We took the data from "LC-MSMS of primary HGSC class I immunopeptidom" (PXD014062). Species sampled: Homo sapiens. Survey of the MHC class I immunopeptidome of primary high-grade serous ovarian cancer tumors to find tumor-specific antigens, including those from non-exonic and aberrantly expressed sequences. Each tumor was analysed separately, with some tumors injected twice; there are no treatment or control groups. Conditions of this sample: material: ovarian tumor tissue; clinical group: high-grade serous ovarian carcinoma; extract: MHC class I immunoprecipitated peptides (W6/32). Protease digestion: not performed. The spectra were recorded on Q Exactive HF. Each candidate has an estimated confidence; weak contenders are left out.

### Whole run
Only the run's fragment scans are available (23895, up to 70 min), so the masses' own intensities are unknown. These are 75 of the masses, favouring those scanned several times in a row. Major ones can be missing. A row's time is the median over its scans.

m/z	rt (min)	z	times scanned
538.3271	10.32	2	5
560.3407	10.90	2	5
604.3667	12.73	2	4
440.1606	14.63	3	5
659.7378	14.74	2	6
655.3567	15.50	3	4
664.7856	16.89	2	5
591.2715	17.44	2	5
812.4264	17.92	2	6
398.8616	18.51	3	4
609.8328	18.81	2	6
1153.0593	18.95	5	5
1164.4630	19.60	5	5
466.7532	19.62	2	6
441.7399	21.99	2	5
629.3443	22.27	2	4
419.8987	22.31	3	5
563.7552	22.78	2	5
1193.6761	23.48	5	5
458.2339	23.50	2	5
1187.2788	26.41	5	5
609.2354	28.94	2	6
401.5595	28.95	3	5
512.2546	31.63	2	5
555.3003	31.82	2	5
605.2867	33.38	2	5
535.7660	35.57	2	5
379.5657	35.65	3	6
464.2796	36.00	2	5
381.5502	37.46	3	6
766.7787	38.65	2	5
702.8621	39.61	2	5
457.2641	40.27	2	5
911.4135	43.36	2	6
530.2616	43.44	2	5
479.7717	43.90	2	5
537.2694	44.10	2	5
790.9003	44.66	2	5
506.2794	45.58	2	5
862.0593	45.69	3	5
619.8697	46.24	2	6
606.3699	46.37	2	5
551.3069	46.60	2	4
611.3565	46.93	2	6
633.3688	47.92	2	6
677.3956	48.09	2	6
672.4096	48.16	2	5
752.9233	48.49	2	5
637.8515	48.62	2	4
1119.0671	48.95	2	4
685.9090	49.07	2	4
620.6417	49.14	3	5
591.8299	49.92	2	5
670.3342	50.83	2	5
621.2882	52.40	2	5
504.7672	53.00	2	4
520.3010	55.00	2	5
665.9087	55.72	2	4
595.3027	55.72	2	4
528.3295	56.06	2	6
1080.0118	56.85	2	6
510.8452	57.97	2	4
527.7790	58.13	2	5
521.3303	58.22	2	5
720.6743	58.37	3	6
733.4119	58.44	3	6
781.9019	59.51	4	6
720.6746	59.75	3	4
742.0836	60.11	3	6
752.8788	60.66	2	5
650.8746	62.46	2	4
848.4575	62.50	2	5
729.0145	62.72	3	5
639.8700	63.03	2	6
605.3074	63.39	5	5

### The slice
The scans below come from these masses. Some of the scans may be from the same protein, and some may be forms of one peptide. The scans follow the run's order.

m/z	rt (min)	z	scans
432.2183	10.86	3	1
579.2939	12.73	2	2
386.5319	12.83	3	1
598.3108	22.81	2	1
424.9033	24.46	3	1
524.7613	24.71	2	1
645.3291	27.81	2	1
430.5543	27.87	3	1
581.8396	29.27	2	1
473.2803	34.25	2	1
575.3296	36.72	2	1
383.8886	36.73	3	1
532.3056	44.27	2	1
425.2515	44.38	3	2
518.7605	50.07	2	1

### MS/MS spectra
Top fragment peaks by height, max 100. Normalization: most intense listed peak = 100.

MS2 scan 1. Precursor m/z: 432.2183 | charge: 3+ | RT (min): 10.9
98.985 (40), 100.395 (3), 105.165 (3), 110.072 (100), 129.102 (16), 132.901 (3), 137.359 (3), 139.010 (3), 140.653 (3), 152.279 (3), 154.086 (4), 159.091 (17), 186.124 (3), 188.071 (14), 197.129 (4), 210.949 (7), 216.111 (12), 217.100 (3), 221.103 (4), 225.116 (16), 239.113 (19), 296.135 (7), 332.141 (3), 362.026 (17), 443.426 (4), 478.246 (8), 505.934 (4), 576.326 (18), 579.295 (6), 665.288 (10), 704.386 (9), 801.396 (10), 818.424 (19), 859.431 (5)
Candidate: HTTHNQSRKW, confident, 99%
Source protein: Large ribosomal subunit protein eL29 (RPL29, P47914)
Marked peaks: 576.326 -> y4; 704.386 -> y5; 818.424 -> y6; 478.246 -> y7^2; 579.295 -> y9^2; 239.113 -> b2; 296.135 -> b5^2; 801.396 -> y6-NH3; 221.103 -> b2-H2O; 110.072 -> Imm-H; 159.091 -> Imm-W

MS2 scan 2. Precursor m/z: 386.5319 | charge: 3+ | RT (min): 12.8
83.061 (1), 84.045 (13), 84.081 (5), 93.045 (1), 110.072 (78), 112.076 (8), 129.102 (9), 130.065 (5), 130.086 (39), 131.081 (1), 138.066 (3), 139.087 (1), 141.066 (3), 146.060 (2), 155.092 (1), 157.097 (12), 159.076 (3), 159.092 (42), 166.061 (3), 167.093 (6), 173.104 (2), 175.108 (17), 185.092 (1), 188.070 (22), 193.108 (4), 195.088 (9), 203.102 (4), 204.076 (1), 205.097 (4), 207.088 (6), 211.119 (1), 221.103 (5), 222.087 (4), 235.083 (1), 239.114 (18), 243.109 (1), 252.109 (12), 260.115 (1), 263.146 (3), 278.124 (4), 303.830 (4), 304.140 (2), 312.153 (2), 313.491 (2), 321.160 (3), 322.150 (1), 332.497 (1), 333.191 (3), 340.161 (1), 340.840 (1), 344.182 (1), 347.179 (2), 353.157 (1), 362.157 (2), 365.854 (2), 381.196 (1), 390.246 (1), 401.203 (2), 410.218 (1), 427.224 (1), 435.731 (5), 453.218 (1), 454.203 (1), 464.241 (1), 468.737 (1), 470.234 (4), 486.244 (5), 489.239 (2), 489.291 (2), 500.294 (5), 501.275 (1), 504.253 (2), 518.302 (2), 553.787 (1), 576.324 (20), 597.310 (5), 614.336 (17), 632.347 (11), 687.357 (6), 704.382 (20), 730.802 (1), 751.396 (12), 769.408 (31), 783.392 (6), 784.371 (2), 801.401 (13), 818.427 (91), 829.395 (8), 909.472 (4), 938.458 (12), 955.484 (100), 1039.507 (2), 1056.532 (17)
Relative to scan 1, the neutral mass is about 137.06 Da lighter. Recurring here: scan 1's y4, y5 and y6.
Candidate: TTHNQSRKW, confident, 99%
Source protein: Large ribosomal subunit protein eL29 (RPL29, P47914)
Marked peaks: 205.097 -> y1; 333.191 -> y2; 489.291 -> y3; 576.324 -> y4; 704.382 -> y5; 818.427 -> y6; 955.484 -> y7; 1056.532 -> y8; 203.102 -> b2; 340.161 -> b3; 454.203 -> b4; 687.357 -> y5-NH3; 344.182 -> y5-NH3^2; 801.401 -> y6-NH3; 401.203 -> y6-NH3^2; 938.458 -> y7-NH3; 1039.507 -> y8-NH3; 185.092 -> b2-H2O; 322.150 -> b3-H2O; 468.737 -> b8-NH3^2; 175.108 -> a2; 211.119 -> internal-TH-CO; 221.103 -> internal-TH-H2O; 239.114 -> internal-TH; 243.109 -> internal-NQ; 252.109 -> internal-HN; 353.157 -> internal-THN; 486.244 -> internal-NQSR; 500.294 -> internal-QSRK; 84.045 -> Imm-Q-NH3; 84.081 -> Imm-K-NH3; 110.072 -> Imm-H; 159.092 -> Imm-W

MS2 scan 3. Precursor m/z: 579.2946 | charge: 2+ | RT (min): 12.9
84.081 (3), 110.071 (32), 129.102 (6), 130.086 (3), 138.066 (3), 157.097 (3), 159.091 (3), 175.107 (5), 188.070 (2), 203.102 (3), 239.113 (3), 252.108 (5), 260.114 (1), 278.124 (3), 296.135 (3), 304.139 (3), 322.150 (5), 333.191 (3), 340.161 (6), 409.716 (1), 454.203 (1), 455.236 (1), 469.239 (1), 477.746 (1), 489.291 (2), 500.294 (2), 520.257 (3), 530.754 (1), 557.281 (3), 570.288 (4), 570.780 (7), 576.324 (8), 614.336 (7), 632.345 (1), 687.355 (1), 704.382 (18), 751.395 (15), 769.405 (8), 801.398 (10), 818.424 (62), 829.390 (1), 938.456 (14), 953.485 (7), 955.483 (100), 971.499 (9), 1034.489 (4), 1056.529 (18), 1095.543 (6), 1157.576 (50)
Same neutral mass as scan 2, at another charge and at about the same time. Shared peaks include that scan's b4, y2, y3, y4, y5, y6, y7 and y8.
Candidate: TTHNQSRKW, confident, 99%
Source protein: Large ribosomal subunit protein eL29 (RPL29, P47914)
Marked peaks: 333.191 -> y2; 489.291 -> y3; 576.324 -> y4; 704.382 -> y5; 818.424 -> y6; 409.716 -> y6^2; 955.483 -> y7; 1056.529 -> y8; 203.102 -> b2; 340.161 -> b3; 454.203 -> b4; 953.485 -> b8; 687.355 -> y5-NH3; 801.398 -> y6-NH3; 938.456 -> y7-NH3; 469.239 -> y7-H2O^2; 520.257 -> y8-NH3^2; 322.150 -> b3-H2O; 175.107 -> a2; 570.288 -> precursor-H2O^2; 570.780 -> precursor-NH3^2; 1157.576 -> precursor; 239.113 -> internal-TH; 252.108 -> internal-HN; 500.294 -> internal-QSRK; 84.081 -> Imm-K-NH3; 110.071 -> Imm-H; 159.091 -> Imm-W

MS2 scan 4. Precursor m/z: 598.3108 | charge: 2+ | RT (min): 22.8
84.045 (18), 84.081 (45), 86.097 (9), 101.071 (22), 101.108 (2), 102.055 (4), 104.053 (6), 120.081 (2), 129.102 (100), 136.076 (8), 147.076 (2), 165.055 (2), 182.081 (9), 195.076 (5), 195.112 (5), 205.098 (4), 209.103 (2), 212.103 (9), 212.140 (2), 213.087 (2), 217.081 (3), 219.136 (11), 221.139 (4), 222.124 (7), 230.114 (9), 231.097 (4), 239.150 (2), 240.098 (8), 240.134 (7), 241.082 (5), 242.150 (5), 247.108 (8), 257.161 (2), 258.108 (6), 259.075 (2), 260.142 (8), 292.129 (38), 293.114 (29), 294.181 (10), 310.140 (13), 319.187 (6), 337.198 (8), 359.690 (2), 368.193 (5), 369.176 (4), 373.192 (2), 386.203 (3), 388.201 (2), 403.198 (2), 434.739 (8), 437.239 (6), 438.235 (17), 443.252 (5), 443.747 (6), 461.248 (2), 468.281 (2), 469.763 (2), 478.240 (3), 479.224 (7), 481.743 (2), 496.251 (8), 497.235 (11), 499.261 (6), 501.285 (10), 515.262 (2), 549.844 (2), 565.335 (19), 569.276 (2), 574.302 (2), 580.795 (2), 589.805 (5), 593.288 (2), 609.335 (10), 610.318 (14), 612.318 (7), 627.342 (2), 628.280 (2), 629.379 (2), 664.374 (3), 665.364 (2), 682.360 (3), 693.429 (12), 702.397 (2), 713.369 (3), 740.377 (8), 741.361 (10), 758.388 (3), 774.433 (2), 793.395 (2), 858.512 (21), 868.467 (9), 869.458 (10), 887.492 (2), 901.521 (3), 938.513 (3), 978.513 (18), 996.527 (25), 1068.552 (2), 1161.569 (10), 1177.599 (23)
Candidate: QEKQLMKQY, confident, 99%
Source protein: Activating signal cointegrator 1 complex subunit 3 (ASCC3, Q8N3C0)
Marked peaks: 182.081 -> y1; 310.140 -> y2; 438.235 -> y3; 569.276 -> y4; 682.360 -> y5; 938.513 -> y7; 469.763 -> y7^2; 258.108 -> b2; 386.203 -> b3; 627.342 -> b5; 758.388 -> b6; 443.747 -> b7^2; 292.129 -> y2-H2O; 293.114 -> y2-NH3; 793.395 -> y6-NH3; 461.248 -> y7-NH3^2; 240.098 -> b2-H2O; 241.082 -> b2-NH3; 368.193 -> b3-H2O; 369.176 -> b3-NH3; 496.251 -> b4-H2O; 497.235 -> b4-NH3; 609.335 -> b5-H2O; 610.318 -> b5-NH3; 740.377 -> b6-H2O; 741.361 -> b6-NH3; 868.467 -> b7-H2O; 869.458 -> b7-NH3; 434.739 -> b7-H2O^2; 996.527 -> b8-H2O; 499.261 -> b8-NH3^2; 101.071 -> a1; 230.114 -> a2; 373.192 -> internal-QLM; 388.201 -> internal-MKQ; 501.285 -> internal-KQLM; 84.045 -> Imm-E-H2O; 84.081 -> Imm-K-NH3; 86.097 -> Imm-L/I; 101.108 -> Imm-K; 102.055 -> Imm-E; 104.053 -> Imm-M; 136.076 -> Imm-Y

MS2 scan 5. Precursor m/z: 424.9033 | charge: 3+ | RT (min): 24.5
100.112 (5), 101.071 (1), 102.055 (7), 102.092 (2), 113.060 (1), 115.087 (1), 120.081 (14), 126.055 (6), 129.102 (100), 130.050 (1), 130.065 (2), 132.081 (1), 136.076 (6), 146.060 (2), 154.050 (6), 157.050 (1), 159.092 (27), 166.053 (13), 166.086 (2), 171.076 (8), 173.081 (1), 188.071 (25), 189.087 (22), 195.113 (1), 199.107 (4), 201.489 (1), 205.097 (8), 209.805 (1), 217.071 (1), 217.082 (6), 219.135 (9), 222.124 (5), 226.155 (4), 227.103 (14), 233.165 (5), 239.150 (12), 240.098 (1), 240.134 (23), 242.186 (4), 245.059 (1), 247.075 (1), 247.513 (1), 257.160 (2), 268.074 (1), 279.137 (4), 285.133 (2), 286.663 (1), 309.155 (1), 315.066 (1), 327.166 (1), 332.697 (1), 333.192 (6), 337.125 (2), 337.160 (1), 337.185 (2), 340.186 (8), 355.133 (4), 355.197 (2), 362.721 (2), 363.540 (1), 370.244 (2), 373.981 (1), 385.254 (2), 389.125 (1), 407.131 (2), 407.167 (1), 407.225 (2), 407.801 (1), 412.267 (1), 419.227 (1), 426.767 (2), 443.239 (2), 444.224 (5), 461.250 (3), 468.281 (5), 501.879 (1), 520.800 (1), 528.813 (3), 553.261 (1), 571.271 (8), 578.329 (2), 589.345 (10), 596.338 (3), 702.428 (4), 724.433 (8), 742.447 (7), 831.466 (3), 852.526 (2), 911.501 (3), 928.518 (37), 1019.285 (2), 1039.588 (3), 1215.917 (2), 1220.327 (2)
Candidate: SEKPEIKQKW, confident, 99%
Source protein: Nuclear factor 1 B-type (NFIB, O00712)
Marked peaks: 205.097 -> y1; 333.192 -> y2; 461.250 -> y3; 589.345 -> y4; 702.428 -> y5; 831.466 -> y6; 928.518 -> y7; 528.813 -> y8^2; 217.082 -> b2; 571.271 -> b5; 443.239 -> y3-H2O; 444.224 -> y3-NH3; 286.663 -> y4-NH3^2; 911.501 -> y7-NH3; 1039.588 -> y8-NH3; 327.166 -> b3-H2O; 553.261 -> b5-H2O; 189.087 -> a2; 419.227 -> precursor-NH3^3; 337.185 -> internal-EKP-H2O; 340.186 -> internal-PEI; 355.197 -> internal-EKP; 370.244 -> internal-IKQ; 385.254 -> internal-KQK; 468.281 -> internal-KPEI; 596.338 -> internal-PEIKQ; 724.433 -> internal-PEIKQK; 101.071 -> Imm-Q; 102.055 -> Imm-E; 159.092 -> Imm-W

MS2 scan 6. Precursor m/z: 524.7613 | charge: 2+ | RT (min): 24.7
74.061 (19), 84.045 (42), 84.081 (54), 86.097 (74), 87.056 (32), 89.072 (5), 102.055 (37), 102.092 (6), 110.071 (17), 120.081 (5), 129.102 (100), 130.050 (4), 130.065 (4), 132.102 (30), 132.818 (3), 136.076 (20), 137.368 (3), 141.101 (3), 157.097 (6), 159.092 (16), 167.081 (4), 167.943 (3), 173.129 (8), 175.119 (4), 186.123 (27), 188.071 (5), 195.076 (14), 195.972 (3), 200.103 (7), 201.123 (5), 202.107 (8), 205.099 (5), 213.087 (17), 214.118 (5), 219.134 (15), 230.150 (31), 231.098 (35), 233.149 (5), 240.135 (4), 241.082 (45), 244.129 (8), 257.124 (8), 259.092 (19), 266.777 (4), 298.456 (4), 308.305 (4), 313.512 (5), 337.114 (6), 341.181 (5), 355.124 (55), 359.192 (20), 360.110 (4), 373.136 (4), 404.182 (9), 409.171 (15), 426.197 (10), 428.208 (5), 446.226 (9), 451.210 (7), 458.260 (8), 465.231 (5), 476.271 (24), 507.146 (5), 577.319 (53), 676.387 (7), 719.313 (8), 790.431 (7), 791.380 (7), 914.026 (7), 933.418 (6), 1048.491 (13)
Candidate: EENVTKESI, confident, 99%
Source protein: Calmin (CLMN, Q96JQ2)
Marked peaks: 132.102 -> y1; 219.134 -> y2; 476.271 -> y4; 577.319 -> y5; 676.387 -> y6; 790.431 -> y7; 259.092 -> b2; 373.136 -> b3; 201.123 -> y2-H2O; 458.260 -> y4-H2O; 241.082 -> b2-H2O; 355.124 -> b3-H2O; 102.055 -> a1; 231.098 -> a2; 341.181 -> internal-TKE-H2O; 359.192 -> internal-TKE; 446.226 -> internal-TKES; 74.061 -> Imm-T; 84.045 -> Imm-E-H2O; 84.081 -> Imm-K-NH3; 86.097 -> Imm-L/I; 87.056 -> Imm-N

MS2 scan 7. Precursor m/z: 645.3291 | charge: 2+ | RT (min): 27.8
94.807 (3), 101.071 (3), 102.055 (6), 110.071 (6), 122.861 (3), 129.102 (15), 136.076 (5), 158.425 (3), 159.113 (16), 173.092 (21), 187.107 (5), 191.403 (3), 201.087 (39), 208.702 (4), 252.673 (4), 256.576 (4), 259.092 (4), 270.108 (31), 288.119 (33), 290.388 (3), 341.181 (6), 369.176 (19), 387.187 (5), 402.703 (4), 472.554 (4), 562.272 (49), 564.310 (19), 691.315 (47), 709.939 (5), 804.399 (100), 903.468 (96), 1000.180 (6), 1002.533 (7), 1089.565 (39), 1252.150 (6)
Candidate: AESVVLEHRSY, confident, 99%
Source protein: Chitinase domain-containing protein 1 (CHID1, Q9BWS9)
Marked peaks: 562.272 -> y4; 691.315 -> y5; 804.399 -> y6; 402.703 -> y6^2; 903.468 -> y7; 1002.533 -> y8; 1089.565 -> y9; 201.087 -> b2; 288.119 -> b3; 387.187 -> b4; 270.108 -> b3-H2O; 369.176 -> b4-H2O; 173.092 -> a2; 159.113 -> internal-SV-CO; 187.107 -> internal-SV; 102.055 -> Imm-E; 110.071 -> Imm-H; 136.076 -> Imm-Y

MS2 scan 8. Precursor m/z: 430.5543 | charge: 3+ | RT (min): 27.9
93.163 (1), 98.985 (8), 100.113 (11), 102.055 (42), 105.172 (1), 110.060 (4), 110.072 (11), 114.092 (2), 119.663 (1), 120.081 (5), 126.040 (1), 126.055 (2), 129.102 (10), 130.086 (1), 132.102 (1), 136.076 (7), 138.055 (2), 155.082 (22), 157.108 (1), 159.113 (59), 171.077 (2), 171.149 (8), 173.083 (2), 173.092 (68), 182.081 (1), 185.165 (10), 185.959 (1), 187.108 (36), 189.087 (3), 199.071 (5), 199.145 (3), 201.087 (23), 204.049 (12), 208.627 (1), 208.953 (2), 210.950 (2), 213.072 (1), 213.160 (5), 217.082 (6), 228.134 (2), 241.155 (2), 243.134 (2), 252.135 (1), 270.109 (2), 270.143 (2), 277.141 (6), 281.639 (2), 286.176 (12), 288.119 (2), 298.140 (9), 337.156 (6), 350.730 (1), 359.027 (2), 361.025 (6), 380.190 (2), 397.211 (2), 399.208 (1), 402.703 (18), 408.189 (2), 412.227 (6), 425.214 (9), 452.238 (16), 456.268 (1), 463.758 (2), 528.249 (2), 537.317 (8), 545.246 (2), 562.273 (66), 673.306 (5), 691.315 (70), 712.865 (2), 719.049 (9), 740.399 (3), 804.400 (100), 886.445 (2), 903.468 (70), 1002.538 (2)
The same neutral mass as scan 7, in a different charge state and at about the same time. Recurring here: that scan's b2, b3, y4, y5, y6, y6^2, y7 and y8.
Candidate: AESVVLEHRSY, confident, 99%
Source protein: Chitinase domain-containing protein 1 (CHID1, Q9BWS9)
Marked peaks: 182.081 -> y1; 425.214 -> y3; 562.273 -> y4; 281.639 -> y4^2; 691.315 -> y5; 804.400 -> y6; 402.703 -> y6^2; 903.468 -> y7; 452.238 -> y7^2; 1002.538 -> y8; 201.087 -> b2; 288.119 -> b3; 408.189 -> y3-NH3; 545.246 -> y4-NH3; 673.306 -> y5-H2O; 337.156 -> y5-H2O^2; 886.445 -> y7-NH3; 270.109 -> b3-H2O; 173.092 -> a2; 159.113 -> internal-SV-CO; 171.149 -> internal-VV-CO; 185.165 -> internal-VL-CO; 187.108 -> internal-SV; 189.087 -> internal-ES-CO; 199.071 -> internal-ES-H2O; 199.145 -> internal-VV; 213.160 -> internal-VL; 217.082 -> internal-ES; 243.134 -> internal-LE; 286.176 -> internal-SVV; 380.190 -> internal-LEH; 102.055 -> Imm-E; 110.072 -> Imm-H; 136.076 -> Imm-Y

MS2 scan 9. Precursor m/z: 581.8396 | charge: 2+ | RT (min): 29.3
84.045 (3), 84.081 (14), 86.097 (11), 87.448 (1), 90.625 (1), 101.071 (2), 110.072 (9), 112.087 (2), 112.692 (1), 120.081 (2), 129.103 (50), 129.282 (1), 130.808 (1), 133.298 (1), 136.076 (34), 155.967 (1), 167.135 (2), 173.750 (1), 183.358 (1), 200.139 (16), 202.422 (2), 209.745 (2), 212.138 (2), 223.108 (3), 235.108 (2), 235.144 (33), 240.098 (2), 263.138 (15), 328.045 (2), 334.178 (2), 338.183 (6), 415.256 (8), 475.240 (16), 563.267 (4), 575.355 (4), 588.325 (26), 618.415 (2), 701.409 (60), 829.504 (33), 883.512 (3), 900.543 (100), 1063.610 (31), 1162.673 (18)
Candidate: VYAKLLHRY, confident, 99%
Source protein: F-box only protein 31 (FBXO31, Q5XUX0)
Marked peaks: 338.183 -> y2; 475.240 -> y3; 588.325 -> y4; 701.409 -> y5; 829.504 -> y6; 415.256 -> y6^2; 900.543 -> y7; 1063.610 -> y8; 263.138 -> b2; 334.178 -> b3; 575.355 -> b5; 883.512 -> y7-NH3; 235.144 -> a2; 1162.673 -> precursor; 200.139 -> internal-AK; 235.108 -> internal-YA; 84.081 -> Imm-K-NH3; 86.097 -> Imm-L/I; 110.072 -> Imm-H; 112.087 -> Imm-R-NH3; 136.076 -> Imm-Y

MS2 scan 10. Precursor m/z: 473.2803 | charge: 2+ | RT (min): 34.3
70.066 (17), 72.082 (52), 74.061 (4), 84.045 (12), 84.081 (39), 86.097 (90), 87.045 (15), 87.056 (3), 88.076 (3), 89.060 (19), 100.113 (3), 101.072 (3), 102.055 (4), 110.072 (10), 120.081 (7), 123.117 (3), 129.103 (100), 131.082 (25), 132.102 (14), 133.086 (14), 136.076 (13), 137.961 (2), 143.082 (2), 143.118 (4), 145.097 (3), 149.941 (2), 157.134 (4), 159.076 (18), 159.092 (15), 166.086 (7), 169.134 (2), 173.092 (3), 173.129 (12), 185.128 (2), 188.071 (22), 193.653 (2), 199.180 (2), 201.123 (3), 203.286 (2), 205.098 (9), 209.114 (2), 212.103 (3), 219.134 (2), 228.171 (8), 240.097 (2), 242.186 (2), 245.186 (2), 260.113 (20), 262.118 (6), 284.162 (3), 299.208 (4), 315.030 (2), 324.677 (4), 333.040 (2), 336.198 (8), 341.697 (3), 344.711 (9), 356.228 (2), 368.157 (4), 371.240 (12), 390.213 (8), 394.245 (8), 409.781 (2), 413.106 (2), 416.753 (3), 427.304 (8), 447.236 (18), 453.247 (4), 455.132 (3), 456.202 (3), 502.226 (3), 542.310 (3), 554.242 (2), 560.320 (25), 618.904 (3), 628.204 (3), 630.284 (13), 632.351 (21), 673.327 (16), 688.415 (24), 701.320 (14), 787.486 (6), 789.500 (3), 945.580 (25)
Candidate: SAVKLGKGW, confident, 99%
Source protein: Metastasis-associated in colon cancer protein 1 (MACC1, Q6ZN28)
Marked peaks: 205.098 -> y1; 262.118 -> y2; 390.213 -> y3; 447.236 -> y4; 560.320 -> y5; 688.415 -> y6; 344.711 -> y6^2; 787.486 -> y7; 394.245 -> y7^2; 159.076 -> b2; 336.198 -> y6-NH3^2; 131.082 -> a2; 299.208 -> internal-AVK; 356.228 -> internal-LGKG; 427.304 -> internal-KLGK; 72.082 -> Imm-V; 84.081 -> Imm-K-NH3; 86.097 -> Imm-L/I; 159.092 -> Imm-W

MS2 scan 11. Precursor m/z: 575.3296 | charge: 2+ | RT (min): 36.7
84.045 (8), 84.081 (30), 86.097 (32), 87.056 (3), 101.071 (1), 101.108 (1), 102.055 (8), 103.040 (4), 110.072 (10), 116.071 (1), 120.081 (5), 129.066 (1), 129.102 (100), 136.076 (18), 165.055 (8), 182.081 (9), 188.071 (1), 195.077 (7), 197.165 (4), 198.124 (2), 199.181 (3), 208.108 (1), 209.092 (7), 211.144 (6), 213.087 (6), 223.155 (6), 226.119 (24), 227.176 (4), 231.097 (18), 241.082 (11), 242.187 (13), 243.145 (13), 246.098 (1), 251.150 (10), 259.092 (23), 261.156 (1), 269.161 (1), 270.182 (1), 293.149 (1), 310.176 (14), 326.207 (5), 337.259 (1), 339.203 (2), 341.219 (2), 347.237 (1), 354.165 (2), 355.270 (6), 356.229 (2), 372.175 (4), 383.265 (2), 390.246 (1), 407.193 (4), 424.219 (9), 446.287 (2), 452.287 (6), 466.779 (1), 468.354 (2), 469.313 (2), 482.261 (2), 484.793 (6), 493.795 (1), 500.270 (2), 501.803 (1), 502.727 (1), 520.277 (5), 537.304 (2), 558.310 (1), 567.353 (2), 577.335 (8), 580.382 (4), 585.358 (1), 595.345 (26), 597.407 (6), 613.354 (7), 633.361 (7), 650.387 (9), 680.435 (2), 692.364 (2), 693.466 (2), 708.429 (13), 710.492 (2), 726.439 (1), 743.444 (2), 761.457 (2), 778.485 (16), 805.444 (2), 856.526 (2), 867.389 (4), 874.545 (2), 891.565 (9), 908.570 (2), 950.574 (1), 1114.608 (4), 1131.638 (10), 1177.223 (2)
Candidate: EELKLINKY, confident, 99%
Source protein: Cyclic nucleotide-gated channel alpha-1 (CNGA1, P29973)
Marked peaks: 182.081 -> y1; 310.176 -> y2; 424.219 -> y3; 537.304 -> y4; 650.387 -> y5; 778.485 -> y6; 891.565 -> y7; 446.287 -> y7^2; 259.092 -> b2; 372.175 -> b3; 500.270 -> b4; 613.354 -> b5; 726.439 -> b6; 484.793 -> b8^2; 293.149 -> y2-NH3; 407.193 -> y3-NH3; 520.277 -> y4-NH3; 633.361 -> y5-NH3; 761.457 -> y6-NH3; 874.545 -> y7-NH3; 501.803 -> y8-H2O^2; 241.082 -> b2-H2O; 354.165 -> b3-H2O; 482.261 -> b4-H2O; 595.345 -> b5-H2O; 708.429 -> b6-H2O; 950.574 -> b8-H2O; 102.055 -> a1; 231.097 -> a2; 585.358 -> a5; 199.181 -> internal-LI-CO; 227.176 -> internal-LI; 242.187 -> internal-LK; 243.145 -> internal-NK; 341.219 -> internal-LIN; 355.270 -> internal-LKL; 356.229 -> internal-INK; 468.354 -> internal-LKLI; 469.313 -> internal-KLIN; 84.045 -> Imm-E-H2O; 84.081 -> Imm-K-NH3; 86.097 -> Imm-L/I; 87.056 -> Imm-N; 101.108 -> Imm-K; 136.076 -> Imm-Y

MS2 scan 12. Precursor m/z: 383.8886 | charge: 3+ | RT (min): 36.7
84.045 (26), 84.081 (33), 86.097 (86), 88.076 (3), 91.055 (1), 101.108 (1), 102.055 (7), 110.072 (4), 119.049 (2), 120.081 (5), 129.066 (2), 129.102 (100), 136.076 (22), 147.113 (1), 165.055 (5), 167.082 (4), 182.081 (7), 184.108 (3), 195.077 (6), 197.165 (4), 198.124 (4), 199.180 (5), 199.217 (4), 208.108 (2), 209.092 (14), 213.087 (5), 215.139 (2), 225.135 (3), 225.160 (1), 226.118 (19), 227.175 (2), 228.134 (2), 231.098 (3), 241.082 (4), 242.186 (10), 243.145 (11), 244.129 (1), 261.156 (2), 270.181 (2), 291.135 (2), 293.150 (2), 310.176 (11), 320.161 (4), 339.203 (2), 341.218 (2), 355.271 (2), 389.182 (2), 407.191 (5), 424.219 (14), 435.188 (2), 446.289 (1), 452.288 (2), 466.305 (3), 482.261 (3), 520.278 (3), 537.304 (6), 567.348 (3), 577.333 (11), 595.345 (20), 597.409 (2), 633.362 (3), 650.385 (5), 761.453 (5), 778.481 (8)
The same neutral mass as scan 11, at another charge and at about the same time. Recurring here: that scan's y1, y2, y3, y4, y5, y6 and y7^2.
Candidate: EELKLINKY, confident, 99%
Source protein: Cyclic nucleotide-gated channel alpha-1 (CNGA1, P29973)
Marked peaks: 182.081 -> y1; 310.176 -> y2; 424.219 -> y3; 537.304 -> y4; 650.385 -> y5; 778.481 -> y6; 446.289 -> y7^2; 293.150 -> y2-NH3; 407.191 -> y3-NH3; 520.278 -> y4-NH3; 633.362 -> y5-NH3; 761.453 -> y6-NH3; 241.082 -> b2-H2O; 482.261 -> b4-H2O; 595.345 -> b5-H2O; 102.055 -> a1; 231.098 -> a2; 341.218 -> internal-LIN; 355.271 -> internal-LKL; 84.045 -> Imm-E-H2O; 84.081 -> Imm-K-NH3; 86.097 -> Imm-L/I; 101.108 -> Imm-K; 136.076 -> Imm-Y

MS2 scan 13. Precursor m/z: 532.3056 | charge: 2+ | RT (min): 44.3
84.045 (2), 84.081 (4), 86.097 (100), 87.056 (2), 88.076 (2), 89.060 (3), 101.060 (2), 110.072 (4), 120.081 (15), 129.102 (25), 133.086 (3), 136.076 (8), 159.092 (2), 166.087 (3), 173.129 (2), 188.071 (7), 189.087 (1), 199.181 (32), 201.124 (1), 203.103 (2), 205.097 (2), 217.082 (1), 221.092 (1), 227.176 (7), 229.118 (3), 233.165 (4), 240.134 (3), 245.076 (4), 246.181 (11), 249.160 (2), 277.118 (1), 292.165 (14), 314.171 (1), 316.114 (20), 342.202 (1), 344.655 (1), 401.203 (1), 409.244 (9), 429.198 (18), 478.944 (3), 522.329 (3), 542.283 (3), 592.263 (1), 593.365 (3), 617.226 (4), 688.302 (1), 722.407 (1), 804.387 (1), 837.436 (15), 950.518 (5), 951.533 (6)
Candidate: ILDEAIYKV, confident, 99%
Source protein: Dynein regulatory complex protein 10 (IQCD, Q96DY2)
Marked peaks: 246.181 -> y2; 409.244 -> y3; 522.329 -> y4; 593.365 -> y5; 722.407 -> y6; 837.436 -> y7; 950.518 -> y8; 227.176 -> b2; 342.202 -> b3; 542.283 -> b5; 199.181 -> a2; 201.124 -> internal-LD-CO; 217.082 -> internal-DE-CO; 229.118 -> internal-LD; 245.076 -> internal-DE; 292.165 -> internal-YK; 314.171 -> internal-EAI; 316.114 -> internal-DEA; 429.198 -> internal-LDEA; 84.045 -> Imm-E-H2O; 84.081 -> Imm-K-NH3; 86.097 -> Imm-L/I; 136.076 -> Imm-Y

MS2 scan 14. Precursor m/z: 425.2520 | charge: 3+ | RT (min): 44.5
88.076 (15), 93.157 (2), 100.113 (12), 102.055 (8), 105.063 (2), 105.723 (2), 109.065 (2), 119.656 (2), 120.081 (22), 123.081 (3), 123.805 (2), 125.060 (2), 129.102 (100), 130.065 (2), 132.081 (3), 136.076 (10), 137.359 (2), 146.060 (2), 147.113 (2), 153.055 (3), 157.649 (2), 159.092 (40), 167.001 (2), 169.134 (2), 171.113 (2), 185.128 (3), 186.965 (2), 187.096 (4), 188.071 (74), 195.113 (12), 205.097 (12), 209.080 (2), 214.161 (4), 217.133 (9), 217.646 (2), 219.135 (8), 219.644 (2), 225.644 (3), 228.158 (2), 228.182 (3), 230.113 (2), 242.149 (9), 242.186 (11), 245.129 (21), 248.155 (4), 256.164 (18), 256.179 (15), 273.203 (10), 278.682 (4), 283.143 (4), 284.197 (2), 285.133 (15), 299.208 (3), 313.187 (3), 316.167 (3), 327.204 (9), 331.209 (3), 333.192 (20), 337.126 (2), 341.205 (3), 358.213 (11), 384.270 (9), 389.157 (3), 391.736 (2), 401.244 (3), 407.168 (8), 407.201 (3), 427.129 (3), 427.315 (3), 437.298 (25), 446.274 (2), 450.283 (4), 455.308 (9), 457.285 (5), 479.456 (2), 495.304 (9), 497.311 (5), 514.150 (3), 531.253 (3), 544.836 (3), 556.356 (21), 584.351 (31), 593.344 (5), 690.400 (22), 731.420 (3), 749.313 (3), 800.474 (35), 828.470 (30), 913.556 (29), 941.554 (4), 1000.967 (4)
Candidate: RVKAEPFIKW, confident, 99%
Source protein: Eukaryotic translation initiation factor 5 (EIF5, P55010)
Marked peaks: 205.097 -> y1; 333.192 -> y2; 446.274 -> y3; 593.344 -> y4; 690.400 -> y5; 256.179 -> b2; 384.270 -> b3; 455.308 -> b4; 228.158 -> b4^2; 584.351 -> b5; 341.205 -> b6^2; 828.470 -> b7; 941.554 -> b8; 316.167 -> y2-NH3; 120.081 -> b2-NH3^2; 437.298 -> b4-H2O; 219.644 -> b4-NH3^2; 228.182 -> a2; 427.315 -> a4; 556.356 -> a5; 800.474 -> a7; 913.556 -> a8; 299.208 -> internal-VKA; 358.213 -> internal-PFI; 102.055 -> Imm-E; 159.092 -> Imm-W

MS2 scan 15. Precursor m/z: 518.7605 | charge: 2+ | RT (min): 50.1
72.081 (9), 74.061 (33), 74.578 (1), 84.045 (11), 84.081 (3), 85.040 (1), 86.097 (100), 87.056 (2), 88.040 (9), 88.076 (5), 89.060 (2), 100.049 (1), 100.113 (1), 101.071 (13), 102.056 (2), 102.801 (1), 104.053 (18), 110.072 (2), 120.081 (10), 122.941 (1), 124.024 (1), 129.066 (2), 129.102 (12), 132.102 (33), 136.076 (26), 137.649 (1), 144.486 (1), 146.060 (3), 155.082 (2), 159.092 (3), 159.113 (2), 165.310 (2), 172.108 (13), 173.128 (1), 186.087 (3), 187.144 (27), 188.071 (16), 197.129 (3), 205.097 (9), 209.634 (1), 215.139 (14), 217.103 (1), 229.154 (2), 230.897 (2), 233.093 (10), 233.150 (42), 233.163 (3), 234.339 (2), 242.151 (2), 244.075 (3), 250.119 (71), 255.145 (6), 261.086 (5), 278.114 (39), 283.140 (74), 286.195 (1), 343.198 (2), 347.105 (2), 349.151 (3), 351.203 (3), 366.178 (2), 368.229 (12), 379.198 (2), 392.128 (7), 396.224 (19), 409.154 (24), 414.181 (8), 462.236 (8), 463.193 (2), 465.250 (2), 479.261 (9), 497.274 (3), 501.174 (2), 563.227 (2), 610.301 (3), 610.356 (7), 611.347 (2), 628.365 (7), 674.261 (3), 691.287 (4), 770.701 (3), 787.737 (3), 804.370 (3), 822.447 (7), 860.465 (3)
Candidate: NYMPGQLTI, confident, 99%
Source protein: Metastasis-associated in colon cancer protein 1 (MACC1, Q6ZN28)
Marked peaks: 132.102 -> y1; 233.150 -> y2; 628.365 -> y6; 278.114 -> b2; 409.154 -> b3; 563.227 -> b5; 691.287 -> b6; 804.370 -> b7; 215.139 -> y2-H2O; 610.356 -> y6-H2O; 261.086 -> b2-NH3; 392.128 -> b3-NH3; 674.261 -> b6-NH3; 87.056 -> a1; 250.119 -> a2; 155.082 -> internal-PG; 186.087 -> internal-GQ; 242.151 -> internal-QL; 283.140 -> internal-PGQ; 343.198 -> internal-QLT; 396.224 -> internal-PGQL; 414.181 -> internal-MPGQ; 497.274 -> internal-PGQLT; 74.061 -> Imm-T; 84.045 -> Imm-Q-NH3; 86.097 -> Imm-L/I; 101.071 -> Imm-Q; 104.053 -> Imm-M; 136.076 -> Imm-Y

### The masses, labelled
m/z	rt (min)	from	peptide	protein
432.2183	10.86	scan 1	HTTHNQSRKW	RPL29
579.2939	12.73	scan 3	TTHNQSRKW	RPL29
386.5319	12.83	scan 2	TTHNQSRKW	RPL29
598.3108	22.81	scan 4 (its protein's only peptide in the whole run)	QEKQLMKQY	ASCC3 (rests on one peptide)
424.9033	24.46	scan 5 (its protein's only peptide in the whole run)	SEKPEIKQKW	NFIB (rests on one peptide)
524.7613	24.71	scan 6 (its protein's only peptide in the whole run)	EENVTKESI	CLMN (rests on one peptide)
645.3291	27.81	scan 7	AESVVLEHRSY	CHID1
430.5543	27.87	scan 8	AESVVLEHRSY	CHID1
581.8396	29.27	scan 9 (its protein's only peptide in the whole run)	VYAKLLHRY	FBXO31 (rests on one peptide)
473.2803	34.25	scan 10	SAVKLGKGW	MACC1
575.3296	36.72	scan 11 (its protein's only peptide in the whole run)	EELKLINKY	CNGA1 (rests on one peptide)
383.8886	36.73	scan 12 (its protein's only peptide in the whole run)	EELKLINKY	CNGA1 (rests on one peptide)
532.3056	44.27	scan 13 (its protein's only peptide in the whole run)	ILDEAIYKV	IQCD (rests on one peptide)
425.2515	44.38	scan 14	RVKAEPFIKW	EIF5
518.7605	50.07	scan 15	NYMPGQLTI	MACC1

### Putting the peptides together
- Scans 1, 2 and 3: 2 peptides of Large ribosomal subunit protein eL29 (RPL29, P47914). These scans cover residues 7-16 of its 159 residues.
- Scans 10 and 15: 2 peptides of Metastasis-associated in colon cancer protein 1 (MACC1, Q6ZN28). These scans cover residues 394-402 and 742-750 of its 852 residues.